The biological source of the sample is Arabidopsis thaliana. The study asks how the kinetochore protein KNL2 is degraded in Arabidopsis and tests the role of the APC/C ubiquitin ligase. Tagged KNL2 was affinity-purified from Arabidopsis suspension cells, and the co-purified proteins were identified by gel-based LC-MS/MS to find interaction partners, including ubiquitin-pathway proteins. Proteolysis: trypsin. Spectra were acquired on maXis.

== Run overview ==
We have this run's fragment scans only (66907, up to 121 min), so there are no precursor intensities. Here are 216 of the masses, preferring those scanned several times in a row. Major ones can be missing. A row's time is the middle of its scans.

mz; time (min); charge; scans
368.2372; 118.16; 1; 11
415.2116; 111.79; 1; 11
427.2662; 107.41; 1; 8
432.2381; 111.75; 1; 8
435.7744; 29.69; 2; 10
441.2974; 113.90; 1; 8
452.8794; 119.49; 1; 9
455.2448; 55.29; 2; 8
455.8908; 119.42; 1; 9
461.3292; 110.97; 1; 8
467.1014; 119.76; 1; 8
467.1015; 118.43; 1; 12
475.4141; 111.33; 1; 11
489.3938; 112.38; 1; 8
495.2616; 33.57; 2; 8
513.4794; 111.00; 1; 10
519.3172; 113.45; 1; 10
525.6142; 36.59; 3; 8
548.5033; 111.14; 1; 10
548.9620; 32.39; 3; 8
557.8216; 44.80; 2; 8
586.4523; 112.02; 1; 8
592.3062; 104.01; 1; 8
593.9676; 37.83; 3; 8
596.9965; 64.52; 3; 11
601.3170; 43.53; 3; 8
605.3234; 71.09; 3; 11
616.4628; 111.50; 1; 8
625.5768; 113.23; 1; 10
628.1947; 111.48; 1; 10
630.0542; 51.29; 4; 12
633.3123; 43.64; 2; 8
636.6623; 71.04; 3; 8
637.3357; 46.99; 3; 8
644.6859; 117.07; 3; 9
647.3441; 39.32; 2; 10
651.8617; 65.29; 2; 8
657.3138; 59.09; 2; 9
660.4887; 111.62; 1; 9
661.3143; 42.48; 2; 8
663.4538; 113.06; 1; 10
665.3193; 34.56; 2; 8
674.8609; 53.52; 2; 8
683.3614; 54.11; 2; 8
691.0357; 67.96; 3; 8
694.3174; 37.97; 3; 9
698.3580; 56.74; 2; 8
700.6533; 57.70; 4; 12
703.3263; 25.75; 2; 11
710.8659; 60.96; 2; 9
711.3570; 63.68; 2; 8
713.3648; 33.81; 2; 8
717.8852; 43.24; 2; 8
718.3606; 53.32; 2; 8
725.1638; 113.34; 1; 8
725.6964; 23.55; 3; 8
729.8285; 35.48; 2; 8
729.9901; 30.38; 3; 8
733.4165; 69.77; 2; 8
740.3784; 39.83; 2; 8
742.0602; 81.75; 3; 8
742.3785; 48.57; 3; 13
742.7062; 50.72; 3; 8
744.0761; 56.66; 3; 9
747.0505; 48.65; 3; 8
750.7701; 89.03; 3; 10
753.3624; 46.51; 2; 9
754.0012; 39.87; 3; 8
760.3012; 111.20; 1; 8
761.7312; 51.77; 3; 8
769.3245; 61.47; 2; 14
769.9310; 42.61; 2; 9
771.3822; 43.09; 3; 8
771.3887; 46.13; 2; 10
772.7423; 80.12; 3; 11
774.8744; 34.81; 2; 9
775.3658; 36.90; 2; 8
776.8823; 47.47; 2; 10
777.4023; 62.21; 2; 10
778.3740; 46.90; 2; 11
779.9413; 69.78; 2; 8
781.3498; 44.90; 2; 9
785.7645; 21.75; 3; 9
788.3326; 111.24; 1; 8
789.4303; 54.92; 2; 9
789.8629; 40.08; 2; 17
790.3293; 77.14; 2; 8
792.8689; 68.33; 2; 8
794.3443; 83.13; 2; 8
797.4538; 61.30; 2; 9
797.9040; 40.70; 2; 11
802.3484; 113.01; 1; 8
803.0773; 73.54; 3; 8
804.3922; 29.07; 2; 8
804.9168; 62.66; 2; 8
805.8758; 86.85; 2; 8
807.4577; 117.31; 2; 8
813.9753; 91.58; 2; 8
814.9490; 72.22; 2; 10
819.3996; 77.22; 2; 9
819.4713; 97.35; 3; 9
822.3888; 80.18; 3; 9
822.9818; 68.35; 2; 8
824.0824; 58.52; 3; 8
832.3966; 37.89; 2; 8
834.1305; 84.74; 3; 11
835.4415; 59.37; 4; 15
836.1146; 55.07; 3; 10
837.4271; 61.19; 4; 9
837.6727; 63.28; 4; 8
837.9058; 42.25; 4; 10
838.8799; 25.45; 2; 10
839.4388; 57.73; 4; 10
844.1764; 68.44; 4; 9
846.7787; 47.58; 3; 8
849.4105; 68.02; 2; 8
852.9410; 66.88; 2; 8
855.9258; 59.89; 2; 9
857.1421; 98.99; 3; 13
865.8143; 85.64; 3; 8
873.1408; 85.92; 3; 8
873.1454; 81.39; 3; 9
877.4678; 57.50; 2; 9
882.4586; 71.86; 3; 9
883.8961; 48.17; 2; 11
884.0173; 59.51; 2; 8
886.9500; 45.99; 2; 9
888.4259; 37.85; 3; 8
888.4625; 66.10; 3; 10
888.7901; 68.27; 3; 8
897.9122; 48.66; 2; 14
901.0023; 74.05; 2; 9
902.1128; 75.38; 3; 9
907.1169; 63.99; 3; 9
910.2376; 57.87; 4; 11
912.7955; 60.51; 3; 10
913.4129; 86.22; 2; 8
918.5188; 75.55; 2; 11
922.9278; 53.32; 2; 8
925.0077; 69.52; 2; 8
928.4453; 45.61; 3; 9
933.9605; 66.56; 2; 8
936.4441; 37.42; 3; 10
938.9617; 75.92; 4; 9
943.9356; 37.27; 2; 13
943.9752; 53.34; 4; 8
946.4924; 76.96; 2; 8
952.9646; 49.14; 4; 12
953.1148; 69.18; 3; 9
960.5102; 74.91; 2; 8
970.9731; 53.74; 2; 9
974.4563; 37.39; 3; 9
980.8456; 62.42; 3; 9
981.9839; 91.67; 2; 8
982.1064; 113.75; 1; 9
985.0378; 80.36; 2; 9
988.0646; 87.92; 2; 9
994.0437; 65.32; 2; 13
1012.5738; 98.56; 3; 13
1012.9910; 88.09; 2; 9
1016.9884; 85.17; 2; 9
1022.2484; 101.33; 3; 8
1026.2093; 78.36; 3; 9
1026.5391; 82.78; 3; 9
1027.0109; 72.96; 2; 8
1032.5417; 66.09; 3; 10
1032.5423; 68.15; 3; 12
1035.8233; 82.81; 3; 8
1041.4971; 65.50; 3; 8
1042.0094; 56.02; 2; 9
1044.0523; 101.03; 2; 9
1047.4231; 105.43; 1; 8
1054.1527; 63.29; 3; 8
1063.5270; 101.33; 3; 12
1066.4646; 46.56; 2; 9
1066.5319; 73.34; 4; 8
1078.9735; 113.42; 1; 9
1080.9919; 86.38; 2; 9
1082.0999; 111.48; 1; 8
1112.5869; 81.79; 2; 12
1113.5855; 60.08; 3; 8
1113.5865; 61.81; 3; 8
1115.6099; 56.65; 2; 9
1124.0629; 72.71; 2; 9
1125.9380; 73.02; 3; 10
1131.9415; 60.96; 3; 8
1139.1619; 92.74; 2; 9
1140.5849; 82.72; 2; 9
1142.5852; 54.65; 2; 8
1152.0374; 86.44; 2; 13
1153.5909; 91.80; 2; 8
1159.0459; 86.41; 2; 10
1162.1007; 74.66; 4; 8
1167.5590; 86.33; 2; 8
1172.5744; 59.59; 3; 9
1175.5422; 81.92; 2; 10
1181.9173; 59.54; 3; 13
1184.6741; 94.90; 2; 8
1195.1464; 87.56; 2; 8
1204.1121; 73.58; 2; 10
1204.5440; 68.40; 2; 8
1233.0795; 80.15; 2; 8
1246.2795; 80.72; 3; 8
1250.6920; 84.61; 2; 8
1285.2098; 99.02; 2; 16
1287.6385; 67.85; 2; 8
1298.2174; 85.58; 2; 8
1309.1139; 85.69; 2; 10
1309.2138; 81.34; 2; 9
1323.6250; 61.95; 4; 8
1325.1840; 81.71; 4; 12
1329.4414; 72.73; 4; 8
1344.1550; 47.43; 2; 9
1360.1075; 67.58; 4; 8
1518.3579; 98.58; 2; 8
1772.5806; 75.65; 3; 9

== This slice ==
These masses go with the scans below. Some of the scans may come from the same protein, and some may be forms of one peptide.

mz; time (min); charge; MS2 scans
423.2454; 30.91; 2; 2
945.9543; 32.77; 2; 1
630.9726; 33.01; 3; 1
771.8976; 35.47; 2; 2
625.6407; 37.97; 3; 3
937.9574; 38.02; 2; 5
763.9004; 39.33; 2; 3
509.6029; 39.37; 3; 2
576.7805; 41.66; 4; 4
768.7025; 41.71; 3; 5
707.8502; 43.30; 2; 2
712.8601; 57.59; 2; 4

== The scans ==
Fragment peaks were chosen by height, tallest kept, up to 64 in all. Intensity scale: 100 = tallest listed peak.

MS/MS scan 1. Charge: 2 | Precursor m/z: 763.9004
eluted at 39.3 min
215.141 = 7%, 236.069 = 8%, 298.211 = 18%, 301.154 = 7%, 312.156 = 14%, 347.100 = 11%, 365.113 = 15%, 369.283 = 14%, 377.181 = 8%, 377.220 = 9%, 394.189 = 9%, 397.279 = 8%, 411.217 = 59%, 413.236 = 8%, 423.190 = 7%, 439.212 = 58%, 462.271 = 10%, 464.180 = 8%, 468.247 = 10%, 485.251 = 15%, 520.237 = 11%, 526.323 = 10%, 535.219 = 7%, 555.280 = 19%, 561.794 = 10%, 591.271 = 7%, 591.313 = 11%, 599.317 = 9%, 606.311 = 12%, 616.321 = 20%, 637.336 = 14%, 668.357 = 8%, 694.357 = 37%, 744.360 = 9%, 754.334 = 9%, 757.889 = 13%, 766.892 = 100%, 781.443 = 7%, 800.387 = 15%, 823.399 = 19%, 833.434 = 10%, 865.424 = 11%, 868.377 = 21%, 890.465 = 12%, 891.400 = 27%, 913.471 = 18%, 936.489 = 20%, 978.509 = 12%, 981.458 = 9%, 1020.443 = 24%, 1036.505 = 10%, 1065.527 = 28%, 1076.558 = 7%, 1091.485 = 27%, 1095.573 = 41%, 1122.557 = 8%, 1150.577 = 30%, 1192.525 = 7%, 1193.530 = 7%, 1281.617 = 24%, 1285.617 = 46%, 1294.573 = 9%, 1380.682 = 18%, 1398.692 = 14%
Ion assignments: y3 +MVK at 377.220, y5 +PY at 637.336, y6 +G at 694.357, y7 +E at 823.399, y8 +L at 936.489, y9 +E at 1065.527, y11 +GY at 1285.617, y12 +L at 1398.692, b4 at 462.271, b5 +E at 591.313, b7 +LE at 833.434, b8 +G at 890.465, b10 +PY at 1150.577, b11 +M at 1281.617, b12 +V at 1380.682, b9-H2O^2 at 485.251
Proposed peptides: {"KLGYELEGPYMVK": "99%"}
From: Elongator complex protein 3 (HAG3, Q93ZR1)
Further peaks fit a co-eluting peptide: ELSESLNSFSDNGK, charge 2, m/z 763.85; its peaks: y5 at 520.237, y7 at 754.334, y8 at 868.377, y9 at 981.458

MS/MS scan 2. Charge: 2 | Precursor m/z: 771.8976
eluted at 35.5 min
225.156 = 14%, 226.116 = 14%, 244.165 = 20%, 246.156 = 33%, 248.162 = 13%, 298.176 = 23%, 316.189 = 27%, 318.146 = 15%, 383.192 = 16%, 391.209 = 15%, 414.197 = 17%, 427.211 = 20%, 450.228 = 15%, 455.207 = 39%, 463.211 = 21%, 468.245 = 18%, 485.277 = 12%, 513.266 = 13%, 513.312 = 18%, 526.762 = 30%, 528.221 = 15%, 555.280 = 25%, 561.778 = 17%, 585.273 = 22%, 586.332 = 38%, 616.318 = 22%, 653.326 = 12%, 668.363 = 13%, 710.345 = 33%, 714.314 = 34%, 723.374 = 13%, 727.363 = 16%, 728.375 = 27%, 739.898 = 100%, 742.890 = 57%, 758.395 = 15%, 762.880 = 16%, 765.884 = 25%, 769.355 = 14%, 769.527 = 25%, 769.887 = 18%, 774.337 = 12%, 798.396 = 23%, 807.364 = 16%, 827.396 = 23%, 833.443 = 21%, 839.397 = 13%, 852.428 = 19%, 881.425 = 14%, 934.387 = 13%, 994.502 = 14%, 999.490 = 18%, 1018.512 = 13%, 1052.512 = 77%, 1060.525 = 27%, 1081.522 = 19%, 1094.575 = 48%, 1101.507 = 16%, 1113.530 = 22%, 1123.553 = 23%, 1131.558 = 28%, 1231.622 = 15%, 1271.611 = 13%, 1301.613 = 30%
Against scan 1, this peptide measures about 15.99 Da heavier. Recurring here: scan 1's b7. Shifted by that mass: scan 1's y5 to 653.326, y6 to 710.345, y7 to 839.397, y9 to 1081.522, y11 to 1301.613.
Ion assignments: y5 at 653.326, y6 +G at 710.345, y7 +E at 839.397, y9 +EL at 1081.522, y11 +GY at 1301.613, b7 at 833.443, b2-NH3 at 225.156, precursor-CH4SO^2 at 739.898, precursor-H2O^2 at 762.880
Proposed peptides: {"KLGYELEGPYM(ox)VK": "90%"}
From: Elongator complex protein 3 (HAG3, Q93ZR1)

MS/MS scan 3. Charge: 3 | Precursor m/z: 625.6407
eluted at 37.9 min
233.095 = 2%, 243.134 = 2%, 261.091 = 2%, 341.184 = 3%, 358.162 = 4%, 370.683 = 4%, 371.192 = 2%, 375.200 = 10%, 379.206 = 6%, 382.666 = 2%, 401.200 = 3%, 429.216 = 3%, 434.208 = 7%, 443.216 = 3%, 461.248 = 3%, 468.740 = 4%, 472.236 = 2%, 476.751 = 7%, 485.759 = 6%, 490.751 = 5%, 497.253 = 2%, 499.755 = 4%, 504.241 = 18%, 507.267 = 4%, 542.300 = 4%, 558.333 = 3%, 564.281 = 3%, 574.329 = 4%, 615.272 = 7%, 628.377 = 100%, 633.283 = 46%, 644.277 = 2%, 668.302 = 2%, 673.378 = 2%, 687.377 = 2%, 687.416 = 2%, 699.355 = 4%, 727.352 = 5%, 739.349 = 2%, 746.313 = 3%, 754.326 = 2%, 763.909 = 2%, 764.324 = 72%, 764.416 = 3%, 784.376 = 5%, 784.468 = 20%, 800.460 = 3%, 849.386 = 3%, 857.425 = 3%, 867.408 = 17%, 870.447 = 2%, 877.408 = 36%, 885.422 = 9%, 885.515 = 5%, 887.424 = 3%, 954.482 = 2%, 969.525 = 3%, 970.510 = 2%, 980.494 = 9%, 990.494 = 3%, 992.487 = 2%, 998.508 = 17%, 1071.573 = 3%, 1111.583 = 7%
Ion assignments: y3 +AER at 375.200, y4 +E at 504.241, y5 +E at 633.283, y6 +M at 764.324, y6^2 at 382.666, y7 +L at 877.408, y8 +L at 990.494, b3 +LQH at 379.206, b4 +Q at 507.267, b5 +G at 564.281, b6 +Y at 727.352, b7 +G at 784.376, b8 +T at 885.422, b8^2 at 443.216, b9 +L at 998.508, b9^2 at 499.755, b10 +L at 1111.583, y5-H2O at 615.272, y6-H2O at 746.313, b8-H2O at 867.408, b8-H2O^2 at 434.208, b9-H2O at 980.494, b9-H2O^2 at 490.751, a6 at 699.355, a8 at 857.425, a9 at 970.510, internal ME-CO at 233.095, internal ME at 261.091
Proposed peptides: {"LQHQGYGTLLMEEAER": "99%"}
From: Elongator complex protein 3 (HAG3, Q93ZR1)

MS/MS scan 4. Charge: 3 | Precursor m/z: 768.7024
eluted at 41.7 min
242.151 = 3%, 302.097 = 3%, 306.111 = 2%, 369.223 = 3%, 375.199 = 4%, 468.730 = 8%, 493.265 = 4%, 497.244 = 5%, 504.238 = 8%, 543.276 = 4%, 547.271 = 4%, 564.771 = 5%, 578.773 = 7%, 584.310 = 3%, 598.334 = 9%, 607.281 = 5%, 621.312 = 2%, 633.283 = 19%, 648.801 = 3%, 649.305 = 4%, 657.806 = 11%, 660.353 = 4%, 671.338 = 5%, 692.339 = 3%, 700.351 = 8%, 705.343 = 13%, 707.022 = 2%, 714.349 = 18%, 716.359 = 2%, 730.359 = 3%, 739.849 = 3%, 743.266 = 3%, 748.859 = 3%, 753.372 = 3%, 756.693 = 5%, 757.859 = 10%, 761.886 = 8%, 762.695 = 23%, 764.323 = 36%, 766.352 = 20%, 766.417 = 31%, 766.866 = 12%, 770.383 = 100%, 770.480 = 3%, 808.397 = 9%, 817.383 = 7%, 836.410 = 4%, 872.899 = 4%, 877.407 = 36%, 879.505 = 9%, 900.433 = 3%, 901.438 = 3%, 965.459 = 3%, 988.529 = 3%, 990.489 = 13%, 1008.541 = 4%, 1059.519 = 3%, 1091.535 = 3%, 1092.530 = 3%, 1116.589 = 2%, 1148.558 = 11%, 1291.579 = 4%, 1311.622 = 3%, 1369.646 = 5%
Relative to scan 3, this peptide measures about 429.19 Da heavier. The peaks in common include that scan's y3, y4, y5, y6, y7 and y8. Moved by the same mass, divided by the ion's charge: scan 3's b3 to 808.397 (b7 here), b8^2 to 657.806 (b12^2 here), b9^2 to 714.349 (b13^2 here).
Ion assignments: y3 +AER at 375.199, y4 +E at 504.238, y5 +E at 633.283, y6 +M at 764.323, y7 +L at 877.407, y8 +L at 990.489, y9 +T at 1091.535, y10 +G at 1148.558, y11 +Y at 1311.622, y13^2 +QG at 748.859, y14^2 +H at 817.383, y18^2 at 1059.519, y19^3 +A at 730.359, b3 +DAD at 302.097, b5 +KL at 543.276, b6 +Q at 671.338, b7 +H at 808.397, b8^2 +Q at 468.730, b9^2 +G at 497.244, b10^2 +Y at 578.773, b11^2 +G at 607.281, b12^2 +T at 657.806, b13^2 +L at 714.349, b15^2 +LM at 836.410, b17^2 +EE at 965.459, y13-H2O^2 at 739.849, y15-NH3^2 at 872.899, b12-H2O^2 at 648.801, b13-H2O^2 at 705.343, b14-H2O^2 at 761.886, precursor-H2O^3 at 762.695, internal LQ at 242.151, b12-H2O^2 13C at 649.305, y9 13C at 1092.530
Proposed peptides: {"DADKLQHQGYGTLLMEEAER": "99%"}
From: Elongator complex protein 3 (HAG3, Q93ZR1)

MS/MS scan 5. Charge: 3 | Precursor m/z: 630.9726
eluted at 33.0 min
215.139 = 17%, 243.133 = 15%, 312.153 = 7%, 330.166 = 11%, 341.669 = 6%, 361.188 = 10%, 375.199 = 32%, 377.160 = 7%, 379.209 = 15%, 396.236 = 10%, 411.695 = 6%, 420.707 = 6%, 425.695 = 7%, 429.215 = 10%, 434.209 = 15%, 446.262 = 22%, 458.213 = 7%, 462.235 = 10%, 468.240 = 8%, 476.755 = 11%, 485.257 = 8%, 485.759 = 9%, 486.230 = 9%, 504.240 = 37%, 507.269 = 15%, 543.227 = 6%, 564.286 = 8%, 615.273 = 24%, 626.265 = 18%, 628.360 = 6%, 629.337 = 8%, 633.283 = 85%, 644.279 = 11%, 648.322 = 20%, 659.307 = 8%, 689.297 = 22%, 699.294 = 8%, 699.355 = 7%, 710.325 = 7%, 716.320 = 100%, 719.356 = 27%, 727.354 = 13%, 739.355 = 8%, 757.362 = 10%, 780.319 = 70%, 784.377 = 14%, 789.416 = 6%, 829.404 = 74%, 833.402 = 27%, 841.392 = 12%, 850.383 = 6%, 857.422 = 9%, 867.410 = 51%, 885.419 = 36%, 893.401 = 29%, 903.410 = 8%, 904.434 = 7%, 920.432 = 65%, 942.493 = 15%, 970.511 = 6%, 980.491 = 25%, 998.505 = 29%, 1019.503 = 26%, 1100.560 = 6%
Against scan 3, the neutral mass is about 16.00 Da heavier. The peaks in common include scan 3's b5, b6, b7, b8, b9, y3, y4 and y5. Shifted by that mass: scan 3's y6 to 780.319, y7 to 893.401.
Ion assignments: y3 +AER at 375.199, y4 +E at 504.240, y5 +E at 633.283, y6 +M(ox) at 780.319, y7 +L at 893.401, b3 +LQH at 379.209, b4 +Q at 507.269, b5 +G at 564.286, b6 +Y at 727.354, b7 +G at 784.377, b8 +T at 885.419, b9 +L at 998.505, y4-H2O at 486.230, y5-H2O at 615.273, y6-CH4SO at 716.320, y7-CH4SO at 829.404, y8-CH4SO at 942.493, y10-CH4SO at 1100.560, b6-NH3 at 710.325, b8-H2O at 867.410, b8-H2O^2 at 434.209, b9-H2O at 980.491, b15-NH3^2 at 850.383, a6 at 699.355, a8 at 857.422, a9 at 970.511, internal TL at 215.139
Proposed peptides: {"LQHQGYGTLLM(ox)EEAER": "99%"}
From: Elongator complex protein 3 (HAG3, Q93ZR1)

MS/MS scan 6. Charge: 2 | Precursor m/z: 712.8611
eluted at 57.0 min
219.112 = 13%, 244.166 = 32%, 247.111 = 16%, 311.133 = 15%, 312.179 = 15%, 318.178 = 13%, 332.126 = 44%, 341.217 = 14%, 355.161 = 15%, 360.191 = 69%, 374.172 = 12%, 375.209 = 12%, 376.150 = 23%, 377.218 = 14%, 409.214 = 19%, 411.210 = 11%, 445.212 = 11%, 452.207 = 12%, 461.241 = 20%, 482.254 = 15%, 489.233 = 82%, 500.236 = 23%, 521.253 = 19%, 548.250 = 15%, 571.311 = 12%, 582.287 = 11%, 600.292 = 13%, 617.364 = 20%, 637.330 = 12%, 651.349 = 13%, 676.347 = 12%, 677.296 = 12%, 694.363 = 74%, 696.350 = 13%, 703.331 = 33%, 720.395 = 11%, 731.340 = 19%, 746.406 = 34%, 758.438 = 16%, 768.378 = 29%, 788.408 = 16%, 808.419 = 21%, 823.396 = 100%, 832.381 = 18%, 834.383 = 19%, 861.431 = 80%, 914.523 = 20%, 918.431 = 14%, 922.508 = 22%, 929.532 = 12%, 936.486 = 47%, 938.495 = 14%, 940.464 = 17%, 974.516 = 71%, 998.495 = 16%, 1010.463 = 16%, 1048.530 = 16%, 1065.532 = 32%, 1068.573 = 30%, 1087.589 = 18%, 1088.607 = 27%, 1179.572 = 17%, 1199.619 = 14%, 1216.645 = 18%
Against scan 1, the neutral mass is about 102.08 Da lighter. Recurring here: that scan's y3, y5, y6, y7, y8 and y9. Moved by the same mass: that scan's b4 to 360.191 (b3 here), b5 to 489.233 (b4 here).
Ion assignments: y3 +MVK at 377.218, y5 +PY at 637.330, y6 +G at 694.363, y7 +E at 823.396, y8 +L at 936.486, y9 +E at 1065.532, b3 +(+26)-LGY at 360.191, b4 +E at 489.233, a4 at 461.241
Proposed peptides: {"(+26)-LGYELEGPYMVK": "90%"}
From: Elongator complex protein 3 (HAG3, Q93ZR1)

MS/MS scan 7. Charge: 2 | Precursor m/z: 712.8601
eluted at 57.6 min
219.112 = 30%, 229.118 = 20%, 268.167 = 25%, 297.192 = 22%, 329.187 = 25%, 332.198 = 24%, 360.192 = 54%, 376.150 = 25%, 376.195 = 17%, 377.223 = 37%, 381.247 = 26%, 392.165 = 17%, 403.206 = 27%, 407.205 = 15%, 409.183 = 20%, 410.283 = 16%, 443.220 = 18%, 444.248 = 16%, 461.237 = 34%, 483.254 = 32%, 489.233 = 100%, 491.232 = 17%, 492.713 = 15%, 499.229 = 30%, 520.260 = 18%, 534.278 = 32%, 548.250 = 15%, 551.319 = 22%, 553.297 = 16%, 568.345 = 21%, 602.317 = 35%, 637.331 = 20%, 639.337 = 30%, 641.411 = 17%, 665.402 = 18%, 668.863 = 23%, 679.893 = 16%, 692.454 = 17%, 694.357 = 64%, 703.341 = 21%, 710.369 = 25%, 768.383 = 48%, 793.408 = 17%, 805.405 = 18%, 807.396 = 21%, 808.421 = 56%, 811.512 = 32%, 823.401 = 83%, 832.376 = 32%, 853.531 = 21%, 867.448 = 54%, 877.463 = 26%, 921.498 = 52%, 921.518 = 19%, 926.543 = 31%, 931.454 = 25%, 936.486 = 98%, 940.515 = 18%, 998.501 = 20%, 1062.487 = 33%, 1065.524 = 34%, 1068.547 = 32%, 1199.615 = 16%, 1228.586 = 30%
Same precursor as scan 6. Shared peaks include that scan's b3, b4, y3, y5, y6, y7, y8 and y9.
Ion assignments: y3 +MVK at 377.223, y5 +PY at 637.331, y6 +G at 694.357, y7 +E at 823.401, y8 +L at 936.486, y9 +E at 1065.524, y10 +Y at 1228.586, b3 +(+26)-LGY at 360.192, b4 +E at 489.233, b5 +L at 602.317, a3 at 332.198, a4 at 461.237, internal PYM at 392.165, internal PYMV at 491.232
Proposed peptides: {"(+26)-LGYELEGPYMVK": "90%"}
From: Elongator complex protein 3 (HAG3, Q93ZR1)

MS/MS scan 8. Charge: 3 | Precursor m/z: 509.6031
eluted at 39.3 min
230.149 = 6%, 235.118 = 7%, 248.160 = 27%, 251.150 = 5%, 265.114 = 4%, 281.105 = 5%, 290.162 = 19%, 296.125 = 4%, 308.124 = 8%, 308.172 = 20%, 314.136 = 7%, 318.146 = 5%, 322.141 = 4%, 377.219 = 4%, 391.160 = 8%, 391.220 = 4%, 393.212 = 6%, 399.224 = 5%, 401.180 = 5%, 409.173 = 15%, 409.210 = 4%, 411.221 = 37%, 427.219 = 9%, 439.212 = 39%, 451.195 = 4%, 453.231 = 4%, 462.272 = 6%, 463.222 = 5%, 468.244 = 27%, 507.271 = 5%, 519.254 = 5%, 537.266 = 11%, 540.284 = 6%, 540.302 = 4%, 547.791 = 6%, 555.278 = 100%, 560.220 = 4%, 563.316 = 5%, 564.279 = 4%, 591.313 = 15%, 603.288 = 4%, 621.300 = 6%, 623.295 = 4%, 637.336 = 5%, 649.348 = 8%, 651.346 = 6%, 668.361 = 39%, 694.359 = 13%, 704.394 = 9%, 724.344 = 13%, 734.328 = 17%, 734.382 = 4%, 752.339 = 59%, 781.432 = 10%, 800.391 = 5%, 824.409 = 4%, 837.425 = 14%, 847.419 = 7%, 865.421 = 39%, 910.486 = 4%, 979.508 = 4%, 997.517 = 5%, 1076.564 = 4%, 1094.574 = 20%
Same neutral mass as scan 1, at another charge and at about the same time. Shared peaks include that scan's b4, b5, y3, y5 and y6.
Ion assignments: y3 +MVK at 377.219, y4 +Y at 540.284, y5 +P at 637.336, y6 +G at 694.359, b4 at 462.272, b5 +E at 591.313, b6 +L at 704.394, a5 at 563.316
Proposed peptides: {"KLGYELEGPYMVK": "90%"}
From: Elongator complex protein 3 (HAG3, Q93ZR1)

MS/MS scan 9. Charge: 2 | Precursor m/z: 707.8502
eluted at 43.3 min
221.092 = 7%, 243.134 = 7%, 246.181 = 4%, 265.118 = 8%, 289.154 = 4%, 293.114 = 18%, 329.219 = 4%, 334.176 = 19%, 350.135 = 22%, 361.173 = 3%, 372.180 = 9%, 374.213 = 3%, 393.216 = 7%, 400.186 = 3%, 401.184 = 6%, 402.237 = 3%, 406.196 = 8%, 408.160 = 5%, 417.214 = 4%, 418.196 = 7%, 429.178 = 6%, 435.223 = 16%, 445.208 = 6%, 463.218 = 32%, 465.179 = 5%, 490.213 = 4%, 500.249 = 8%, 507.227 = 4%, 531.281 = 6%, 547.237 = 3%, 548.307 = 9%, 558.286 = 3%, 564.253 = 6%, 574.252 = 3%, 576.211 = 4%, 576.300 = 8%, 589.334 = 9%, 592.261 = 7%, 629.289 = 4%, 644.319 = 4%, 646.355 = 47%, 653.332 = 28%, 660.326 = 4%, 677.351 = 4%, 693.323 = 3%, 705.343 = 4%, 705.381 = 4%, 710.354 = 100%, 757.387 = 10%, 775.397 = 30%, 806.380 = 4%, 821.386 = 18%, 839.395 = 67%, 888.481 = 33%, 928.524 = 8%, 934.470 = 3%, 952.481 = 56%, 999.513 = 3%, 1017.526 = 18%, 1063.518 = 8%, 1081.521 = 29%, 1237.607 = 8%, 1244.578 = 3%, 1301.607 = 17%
Against scan 2, the neutral mass is about 128.09 Da lighter. The peaks in common include that scan's y5, y6, y7, y9 and y11. Shifted by that mass: that scan's b7 to 705.343 (b6 here).
Ion assignments: y2 +VK at 246.181, y3 +M(ox) at 393.216, y5 +PY at 653.332, y6 +G at 710.354, y7 +E at 839.395, y8 +L at 952.481, y9 +E at 1081.521, y10 +Y at 1244.578, y11 +G at 1301.607, b3 +LGY at 334.176, b4 +E at 463.218, b5 +L at 576.300, b6 +E at 705.343, y3-CH4SO at 329.219, y5-CH4SO at 589.334, y6-CH4SO at 646.355, y6-NH3 at 693.323, y7-CH4SO at 775.397, y7-H2O at 821.386, y8-CH4SO at 888.481, y8-H2O at 934.470, y9-CH4SO at 1017.526, y9-H2O at 1063.518, y11-CH4SO at 1237.607, b4-H2O at 445.208, b5-H2O at 558.286, a4 at 435.223, a5 at 548.307, a6 at 677.351, internal GY at 221.092, internal EL at 243.134, internal YE-CO at 265.118, internal YE at 293.114, internal GYE at 350.135, internal YEL at 406.196, internal PYM(ox) at 408.160, internal GPYM(ox) at 465.179, internal PYM(ox)V at 507.227
Proposed peptides: {"LGYELEGPYM(ox)VK": "99%"}
From: Elongator complex protein 3 (HAG3, Q93ZR1)

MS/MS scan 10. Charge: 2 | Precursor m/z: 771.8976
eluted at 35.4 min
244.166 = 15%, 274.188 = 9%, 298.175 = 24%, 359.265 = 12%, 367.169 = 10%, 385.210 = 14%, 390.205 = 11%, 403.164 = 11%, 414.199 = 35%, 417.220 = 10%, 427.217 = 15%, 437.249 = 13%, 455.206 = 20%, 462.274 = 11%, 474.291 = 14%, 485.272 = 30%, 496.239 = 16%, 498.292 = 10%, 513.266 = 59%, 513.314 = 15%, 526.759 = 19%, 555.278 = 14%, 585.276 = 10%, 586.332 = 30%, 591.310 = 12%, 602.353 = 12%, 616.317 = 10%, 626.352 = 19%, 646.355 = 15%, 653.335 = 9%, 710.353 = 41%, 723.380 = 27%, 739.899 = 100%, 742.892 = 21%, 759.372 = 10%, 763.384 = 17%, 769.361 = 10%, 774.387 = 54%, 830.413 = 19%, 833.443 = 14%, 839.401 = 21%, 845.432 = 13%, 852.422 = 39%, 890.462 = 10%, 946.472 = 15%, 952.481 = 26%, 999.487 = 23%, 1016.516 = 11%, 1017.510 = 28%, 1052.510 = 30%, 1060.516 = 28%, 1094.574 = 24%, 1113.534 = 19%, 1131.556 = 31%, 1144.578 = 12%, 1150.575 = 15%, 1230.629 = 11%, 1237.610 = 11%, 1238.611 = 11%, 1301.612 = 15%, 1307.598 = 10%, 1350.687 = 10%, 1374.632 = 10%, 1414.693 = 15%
The same precursor as scan 2 and at about the same time. Recurring here: scan 2's b7, y5, y6, y7 and y11.
Ion assignments: y5 at 653.335, y6 +G at 710.353, y7 +E at 839.401, y8 +L at 952.481, y11 +GYE at 1301.612, y12 +L at 1414.693, b4 at 462.274, b5 +E at 591.310, b7 +LE at 833.443, b7^2 at 417.220, b8 +G at 890.462, b10 +PY at 1150.575, y6-CH4SO at 646.355, y11-CH4SO at 1237.610, y12-CH4SO at 1350.687, precursor-CH4SO^2 at 739.899, precursor-NH3^2 at 763.384, y11-CH4SO 13C at 1238.611
Proposed peptides: {"KLGYELEGPYM(ox)VK": "99%"}
From: Elongator complex protein 3 (HAG3, Q93ZR1)

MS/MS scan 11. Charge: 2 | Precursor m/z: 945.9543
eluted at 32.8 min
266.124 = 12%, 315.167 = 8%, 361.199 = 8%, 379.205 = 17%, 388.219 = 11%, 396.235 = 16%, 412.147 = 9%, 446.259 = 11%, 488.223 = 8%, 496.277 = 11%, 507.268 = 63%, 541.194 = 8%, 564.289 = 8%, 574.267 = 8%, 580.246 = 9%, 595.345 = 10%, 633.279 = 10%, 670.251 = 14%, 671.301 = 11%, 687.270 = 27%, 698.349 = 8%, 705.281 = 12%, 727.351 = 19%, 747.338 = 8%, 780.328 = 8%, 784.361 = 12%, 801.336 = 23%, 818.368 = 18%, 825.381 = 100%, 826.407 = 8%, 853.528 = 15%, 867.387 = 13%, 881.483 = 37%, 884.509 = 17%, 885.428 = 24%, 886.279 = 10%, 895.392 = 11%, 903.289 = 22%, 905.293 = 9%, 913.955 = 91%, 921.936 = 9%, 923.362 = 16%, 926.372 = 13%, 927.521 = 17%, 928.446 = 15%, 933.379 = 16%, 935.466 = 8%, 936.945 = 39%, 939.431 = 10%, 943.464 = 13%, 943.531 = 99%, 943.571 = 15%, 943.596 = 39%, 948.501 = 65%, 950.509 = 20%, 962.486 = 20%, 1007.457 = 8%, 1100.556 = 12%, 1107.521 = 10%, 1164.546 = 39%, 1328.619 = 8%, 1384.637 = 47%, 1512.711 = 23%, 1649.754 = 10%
Same neutral mass as scan 5, in a different charge state and at about the same time. Shared peaks include that scan's b3, b4, b5, b6, b7, b8, y5 and y6.
Ion assignments: y5 at 633.279, y6 +M(ox) at 780.328, y9 +TLL at 1107.521, y10 +G at 1164.546, y12 +GY at 1384.637, y13 +Q at 1512.711, y14 +H at 1649.754, y14^2 at 825.381, b3 +LQH at 379.205, b4 +Q at 507.268, b5 +G at 564.289, b6 +Y at 727.351, b7 +G at 784.361, b8 +T at 885.428, y10-CH4SO at 1100.556, y10-NH3^2 at 574.267, b3-H2O at 361.199, precursor-CH4SO^2 at 913.955, precursor-H2O^2 at 936.945
Proposed peptides: {"LQHQGYGTLLM(ox)EEAER": "99%"}
From: Elongator complex protein 3 (HAG3, Q93ZR1)

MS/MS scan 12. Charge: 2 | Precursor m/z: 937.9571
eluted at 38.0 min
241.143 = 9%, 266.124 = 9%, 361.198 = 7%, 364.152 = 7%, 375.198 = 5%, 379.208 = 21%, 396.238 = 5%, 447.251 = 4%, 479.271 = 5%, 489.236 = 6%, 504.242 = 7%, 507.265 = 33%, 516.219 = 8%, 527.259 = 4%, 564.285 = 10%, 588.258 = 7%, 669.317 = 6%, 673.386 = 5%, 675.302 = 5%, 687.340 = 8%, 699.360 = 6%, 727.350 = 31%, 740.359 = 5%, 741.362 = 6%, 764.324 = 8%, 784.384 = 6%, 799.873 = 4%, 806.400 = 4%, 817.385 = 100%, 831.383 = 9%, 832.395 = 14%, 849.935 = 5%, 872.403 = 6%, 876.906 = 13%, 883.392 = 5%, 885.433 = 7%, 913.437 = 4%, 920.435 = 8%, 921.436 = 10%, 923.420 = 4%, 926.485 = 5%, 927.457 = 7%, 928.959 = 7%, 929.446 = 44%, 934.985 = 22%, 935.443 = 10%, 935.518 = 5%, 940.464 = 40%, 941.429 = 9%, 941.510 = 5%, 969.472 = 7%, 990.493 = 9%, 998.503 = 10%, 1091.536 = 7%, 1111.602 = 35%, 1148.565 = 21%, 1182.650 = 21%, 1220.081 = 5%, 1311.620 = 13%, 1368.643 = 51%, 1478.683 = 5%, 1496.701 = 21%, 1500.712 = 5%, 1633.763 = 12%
Same neutral mass as scan 3, in a different charge state and at about the same time. The peaks in common include that scan's b4, b5, b6, b9, y3, y4, y6 and y8.
Ion assignments: y3 +AER at 375.198, y4 +E at 504.242, y6 +ME at 764.324, y8 +LL at 990.493, y9 +T at 1091.536, y10 +G at 1148.565, y11 +Y at 1311.620, y12 +G at 1368.643, y13 +Q at 1496.701, y14 +H at 1633.763, y14^2 at 817.385, b3 +LQH at 379.208, b4 +Q at 507.265, b5 +G at 564.285, b6 +Y at 727.350, b9 +GTL at 998.503, b13 at 1500.712, y13-H2O at 1478.683, y15-H2O^2 at 872.403, b3-H2O at 361.198, a4 at 479.271, a6 at 699.360, precursor-H2O^2 at 928.959, precursor-NH3^2 at 929.446, internal QH at 266.124
Proposed peptides: {"LQHQGYGTLLMEEAER": "99%"}
From: Elongator complex protein 3 (HAG3, Q93ZR1)

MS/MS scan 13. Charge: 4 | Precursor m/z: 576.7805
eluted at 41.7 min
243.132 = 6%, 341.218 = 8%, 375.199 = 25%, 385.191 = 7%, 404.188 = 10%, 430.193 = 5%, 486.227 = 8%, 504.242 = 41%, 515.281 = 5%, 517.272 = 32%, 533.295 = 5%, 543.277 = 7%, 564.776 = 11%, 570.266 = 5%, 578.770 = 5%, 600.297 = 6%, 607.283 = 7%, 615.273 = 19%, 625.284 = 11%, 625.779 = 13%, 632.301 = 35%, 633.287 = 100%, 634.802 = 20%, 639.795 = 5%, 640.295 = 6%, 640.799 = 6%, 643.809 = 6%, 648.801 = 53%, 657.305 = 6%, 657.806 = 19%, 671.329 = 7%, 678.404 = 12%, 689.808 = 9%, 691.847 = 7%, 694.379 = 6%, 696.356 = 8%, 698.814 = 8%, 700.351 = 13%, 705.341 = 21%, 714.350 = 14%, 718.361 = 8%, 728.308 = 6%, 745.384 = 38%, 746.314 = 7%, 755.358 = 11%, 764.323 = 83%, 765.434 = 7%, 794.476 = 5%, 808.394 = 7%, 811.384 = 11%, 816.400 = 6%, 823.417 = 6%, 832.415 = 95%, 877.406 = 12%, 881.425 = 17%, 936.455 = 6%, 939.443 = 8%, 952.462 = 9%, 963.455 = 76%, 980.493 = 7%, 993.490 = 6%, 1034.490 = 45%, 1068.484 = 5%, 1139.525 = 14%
Same neutral mass as scan 4, at another charge and at about the same time. The peaks in common include scan 4's b11^2, b12^2, b13^2, y3, y4, y5, y6 and y7.
Ion assignments: y3 +AER at 375.199, y4 +E at 504.242, y5 +E at 633.287, y6 +M at 764.323, y7 +L at 877.406, b4 at 430.193, b5 +L at 543.277, b6 +Q at 671.329, b7 +H at 808.394, b8 +Q at 936.455, b10^2 +GY at 578.770, b11^2 +G at 607.283, b12^2 +T at 657.806, b13^2 +L at 714.350, y4-H2O at 486.227, y5-H2O at 615.273, y6-H2O at 746.314, b12-H2O^2 at 648.801, b13-H2O^2 at 705.341, a5 at 515.281
Proposed peptides: {"DADKLQHQGYGTLLMEEAER": "99%"}
From: Elongator complex protein 3 (HAG3, Q93ZR1)

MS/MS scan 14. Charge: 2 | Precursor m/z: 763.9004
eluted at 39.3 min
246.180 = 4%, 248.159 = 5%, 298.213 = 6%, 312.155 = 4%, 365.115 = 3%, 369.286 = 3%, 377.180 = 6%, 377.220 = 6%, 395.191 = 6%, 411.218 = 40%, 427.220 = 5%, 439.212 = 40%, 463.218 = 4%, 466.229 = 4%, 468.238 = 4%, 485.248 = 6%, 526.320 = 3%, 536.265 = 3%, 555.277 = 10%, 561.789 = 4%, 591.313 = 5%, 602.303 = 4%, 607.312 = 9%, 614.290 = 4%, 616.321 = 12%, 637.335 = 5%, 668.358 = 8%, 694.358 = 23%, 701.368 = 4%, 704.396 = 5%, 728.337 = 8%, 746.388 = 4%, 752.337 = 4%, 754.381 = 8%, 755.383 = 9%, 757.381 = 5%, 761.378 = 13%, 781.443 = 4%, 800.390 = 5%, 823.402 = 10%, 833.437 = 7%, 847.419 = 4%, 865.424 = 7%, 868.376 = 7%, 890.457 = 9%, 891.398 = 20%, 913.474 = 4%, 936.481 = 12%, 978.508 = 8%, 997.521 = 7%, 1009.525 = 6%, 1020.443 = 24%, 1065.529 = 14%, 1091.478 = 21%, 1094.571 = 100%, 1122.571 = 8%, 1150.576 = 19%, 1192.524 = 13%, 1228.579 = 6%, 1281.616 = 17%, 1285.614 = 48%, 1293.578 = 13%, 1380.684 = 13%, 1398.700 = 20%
The same precursor as scan 1 and at about the same time. The peaks in common include scan 1's y3, y5, y6, y7, y8, y9, y11 and y12.
Ion assignments: y2 +VK at 246.180, y3 +M at 377.220, y5 +PY at 637.335, y6 +G at 694.358, y7 +E at 823.402, y8 +L at 936.481, y9 +E at 1065.529, y10 +Y at 1228.579, y11 +G at 1285.614, y12 +L at 1398.700, b5 at 591.313, b6 +L at 704.396, b7 +E at 833.437, b8 +G at 890.457, b10 +PY at 1150.576, b11 +M at 1281.616, b12 +V at 1380.684, b9-H2O^2 at 485.248, precursor-NH3^2 at 755.383, internal LGYE at 463.218
Proposed peptides: {"KLGYELEGPYMVK": "99%"}
From: Elongator complex protein 3 (HAG3, Q93ZR1)

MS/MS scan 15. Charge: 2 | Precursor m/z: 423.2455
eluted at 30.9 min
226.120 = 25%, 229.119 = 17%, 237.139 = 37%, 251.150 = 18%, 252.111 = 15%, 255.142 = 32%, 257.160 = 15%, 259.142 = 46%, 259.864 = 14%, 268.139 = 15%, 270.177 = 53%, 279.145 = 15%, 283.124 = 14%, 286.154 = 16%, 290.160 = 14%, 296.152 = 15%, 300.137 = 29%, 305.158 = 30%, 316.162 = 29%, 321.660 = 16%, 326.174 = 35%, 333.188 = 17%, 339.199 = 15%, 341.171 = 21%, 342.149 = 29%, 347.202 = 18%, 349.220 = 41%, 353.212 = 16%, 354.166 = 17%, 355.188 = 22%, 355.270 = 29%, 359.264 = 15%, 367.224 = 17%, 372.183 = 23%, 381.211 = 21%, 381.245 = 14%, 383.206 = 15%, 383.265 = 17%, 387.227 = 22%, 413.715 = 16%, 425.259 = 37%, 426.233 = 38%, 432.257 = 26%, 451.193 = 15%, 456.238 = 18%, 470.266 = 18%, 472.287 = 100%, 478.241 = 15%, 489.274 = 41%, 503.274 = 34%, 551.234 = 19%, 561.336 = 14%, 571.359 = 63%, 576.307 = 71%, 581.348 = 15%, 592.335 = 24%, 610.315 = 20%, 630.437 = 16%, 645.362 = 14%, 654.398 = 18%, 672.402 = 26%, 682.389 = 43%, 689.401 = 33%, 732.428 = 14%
Ion assignments: y3 +GTR at 333.188, y4 +V at 432.257, y5 +G at 489.274, y6 +S at 576.307, y7 +I at 689.401, b3 +GVI at 270.177, y2-NH3 at 259.142, y3-NH3 at 316.162, b4-H2O at 339.199
Proposed peptides: {"GVISGVGTR": "99%"}
From: Elongator complex protein 3 (HAG3, Q93ZR1)

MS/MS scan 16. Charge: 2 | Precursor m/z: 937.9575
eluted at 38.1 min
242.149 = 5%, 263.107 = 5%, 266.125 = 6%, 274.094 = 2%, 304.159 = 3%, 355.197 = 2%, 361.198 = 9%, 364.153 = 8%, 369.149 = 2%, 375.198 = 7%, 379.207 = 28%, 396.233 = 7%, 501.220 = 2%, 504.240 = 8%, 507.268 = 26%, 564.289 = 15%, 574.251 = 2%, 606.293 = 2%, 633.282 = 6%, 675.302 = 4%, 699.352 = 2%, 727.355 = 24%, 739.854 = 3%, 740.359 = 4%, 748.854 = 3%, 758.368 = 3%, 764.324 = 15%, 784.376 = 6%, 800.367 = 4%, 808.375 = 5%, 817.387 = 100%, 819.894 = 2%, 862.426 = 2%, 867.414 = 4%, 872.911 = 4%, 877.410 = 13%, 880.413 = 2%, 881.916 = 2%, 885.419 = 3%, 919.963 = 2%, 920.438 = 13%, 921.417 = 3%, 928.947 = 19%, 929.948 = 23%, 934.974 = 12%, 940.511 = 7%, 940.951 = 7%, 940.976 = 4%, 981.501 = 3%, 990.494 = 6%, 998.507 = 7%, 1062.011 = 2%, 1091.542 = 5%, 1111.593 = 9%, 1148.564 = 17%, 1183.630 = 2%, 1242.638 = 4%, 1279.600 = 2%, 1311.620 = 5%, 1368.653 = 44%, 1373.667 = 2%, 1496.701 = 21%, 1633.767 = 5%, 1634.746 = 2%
Same neutral mass as scan 3, at another charge and at about the same time. Recurring here: that scan's b9, b10, y3, y4, y5, y6, y7 and y8.
Ion assignments: y2 +ER at 304.159, y3 +A at 375.198, y4 +E at 504.240, y5 +E at 633.282, y6 +M at 764.324, y7 +L at 877.410, y8 +L at 990.494, y9 +T at 1091.542, y10 +G at 1148.564, y11 +Y at 1311.620, y12 +G at 1368.653, y13 +Q at 1496.701, y13^2 at 748.854, y14 +H at 1633.767, y14^2 at 817.387, b2 +LQ at 242.149, b3 +H at 379.207, b4 +Q at 507.268, b5 +G at 564.289, b6 +Y at 727.355, b7 +G at 784.376, b8 +T at 885.419, b9 +L at 998.507, b10 +L at 1111.593, b11 +M at 1242.638, y13-H2O^2 at 739.854, y14-H2O^2 at 808.375, y15-NH3^2 at 872.911, b3-H2O at 361.198, b8-H2O at 867.414, precursor-H2O^2 at 928.947, internal QH at 266.125, y13-H2O^2 13C at 740.359
Proposed peptides: {"LQHQGYGTLLMEEAER": "99%"}
From: Elongator complex protein 3 (HAG3, Q93ZR1)

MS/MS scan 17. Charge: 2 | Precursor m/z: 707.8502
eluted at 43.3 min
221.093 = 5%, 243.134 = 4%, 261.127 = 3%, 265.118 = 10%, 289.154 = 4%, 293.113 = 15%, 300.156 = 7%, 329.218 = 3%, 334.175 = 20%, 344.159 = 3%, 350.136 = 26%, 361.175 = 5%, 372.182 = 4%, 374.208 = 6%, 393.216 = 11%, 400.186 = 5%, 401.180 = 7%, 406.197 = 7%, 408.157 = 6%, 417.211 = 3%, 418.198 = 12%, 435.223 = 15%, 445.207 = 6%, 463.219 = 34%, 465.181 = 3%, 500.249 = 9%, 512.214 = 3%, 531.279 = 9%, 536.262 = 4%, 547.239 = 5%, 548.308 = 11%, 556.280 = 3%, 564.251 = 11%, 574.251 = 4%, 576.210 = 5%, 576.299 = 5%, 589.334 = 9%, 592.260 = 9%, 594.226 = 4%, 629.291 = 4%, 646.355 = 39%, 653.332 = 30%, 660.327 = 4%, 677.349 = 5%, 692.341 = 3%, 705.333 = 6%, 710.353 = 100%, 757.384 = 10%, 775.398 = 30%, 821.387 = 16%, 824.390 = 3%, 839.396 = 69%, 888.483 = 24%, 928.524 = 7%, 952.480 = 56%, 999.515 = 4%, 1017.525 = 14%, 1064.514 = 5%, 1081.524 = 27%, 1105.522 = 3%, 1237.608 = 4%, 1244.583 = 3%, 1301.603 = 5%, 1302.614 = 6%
Same precursor as scan 9 and at about the same time. Shared peaks include scan 9's y3, y5, y6, y7, y8, y9, y10 and y11.
Ion assignments: y3 +M(ox)VK at 393.216, y4 +Y at 556.280, y5 +P at 653.332, y6 +G at 710.353, y7 +E at 839.396, y8 +L at 952.480, y9 +E at 1081.524, y10 +Y at 1244.583, y11 +G at 1301.603, b3 +LGY at 334.175, b4 +E at 463.219, b5 +L at 576.299, y3-CH4SO at 329.218, y5-CH4SO at 589.334, y6-CH4SO at 646.355, y7-CH4SO at 775.398, y7-H2O at 821.387, y8-CH4SO at 888.483, y9-CH4SO at 1017.525, y11-CH4SO at 1237.608, b4-H2O at 445.207, b10-CH4SO at 1105.522, a4 at 435.223, a5 at 548.308, internal GY at 221.093, internal EL at 243.134, internal YE-CO at 265.118, internal YE at 293.113, internal LEG at 300.156, internal GYE at 350.136, internal YEL at 406.197, internal PYM(ox) at 408.157, internal GPYM(ox) at 465.181, y11 13C at 1302.614
Proposed peptides: {"LGYELEGPYM(ox)VK": "99%"}
From: Elongator complex protein 3 (HAG3, Q93ZR1)

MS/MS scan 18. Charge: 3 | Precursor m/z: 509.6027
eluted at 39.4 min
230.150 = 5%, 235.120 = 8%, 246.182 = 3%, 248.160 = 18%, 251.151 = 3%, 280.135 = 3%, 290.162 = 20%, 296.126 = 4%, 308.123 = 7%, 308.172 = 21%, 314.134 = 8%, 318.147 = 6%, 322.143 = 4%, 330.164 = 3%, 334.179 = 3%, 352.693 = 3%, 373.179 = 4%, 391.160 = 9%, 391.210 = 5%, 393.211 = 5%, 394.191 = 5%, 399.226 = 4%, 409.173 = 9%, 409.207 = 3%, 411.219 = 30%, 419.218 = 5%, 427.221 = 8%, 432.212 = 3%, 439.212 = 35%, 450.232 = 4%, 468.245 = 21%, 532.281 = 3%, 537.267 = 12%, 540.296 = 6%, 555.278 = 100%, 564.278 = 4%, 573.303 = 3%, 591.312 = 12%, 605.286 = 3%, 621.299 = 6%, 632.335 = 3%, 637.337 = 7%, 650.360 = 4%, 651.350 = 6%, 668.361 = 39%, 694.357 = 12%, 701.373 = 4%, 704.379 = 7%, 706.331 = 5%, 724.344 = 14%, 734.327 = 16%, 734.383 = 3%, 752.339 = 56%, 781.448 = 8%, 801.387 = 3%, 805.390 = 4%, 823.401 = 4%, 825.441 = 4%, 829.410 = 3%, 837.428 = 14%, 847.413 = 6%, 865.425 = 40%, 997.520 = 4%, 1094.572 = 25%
The same neutral mass as scan 1, in a different charge state and at about the same time. Shared peaks include that scan's b5, y5, y6 and y7.
Ion assignments: y2 +VK at 246.182, y5 +PYM at 637.337, y6 +G at 694.357, y7 +E at 823.401, b5 at 591.312, y7-H2O at 805.390, b5-H2O at 573.303
Proposed peptides: {"KLGYELEGPYMVK": "90%"}
From: Elongator complex protein 3 (HAG3, Q93ZR1)

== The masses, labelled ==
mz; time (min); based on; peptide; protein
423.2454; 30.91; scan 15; GVISGVGTR; HAG3
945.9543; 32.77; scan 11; LQHQGYGTLLM(ox)EEAER; HAG3
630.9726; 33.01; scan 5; LQHQGYGTLLM(ox)EEAER; HAG3
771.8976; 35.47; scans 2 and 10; KLGYELEGPYM(ox)VK; HAG3
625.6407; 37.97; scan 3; LQHQGYGTLLMEEAER; HAG3
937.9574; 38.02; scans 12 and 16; LQHQGYGTLLMEEAER; HAG3
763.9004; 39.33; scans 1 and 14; KLGYELEGPYMVK; HAG3
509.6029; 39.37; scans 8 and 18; KLGYELEGPYMVK; HAG3
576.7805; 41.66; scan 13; DADKLQHQGYGTLLMEEAER; HAG3
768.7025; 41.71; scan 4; DADKLQHQGYGTLLMEEAER; HAG3
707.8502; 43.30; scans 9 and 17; LGYELEGPYM(ox)VK; HAG3
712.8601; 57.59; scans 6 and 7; (+26)-LGYELEGPYMVK; HAG3

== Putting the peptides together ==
- Scans 1, 2, 3, 4, 5, 6, 7, 8, 9, 10, 11, 12, 13, 14, 15, 16, 17 and 18: 5 peptides of Elongator complex protein 3 (HAG3, Q93ZR1). These scans cover residues 506-525, 537-545 and 550-562 of its 565 residues.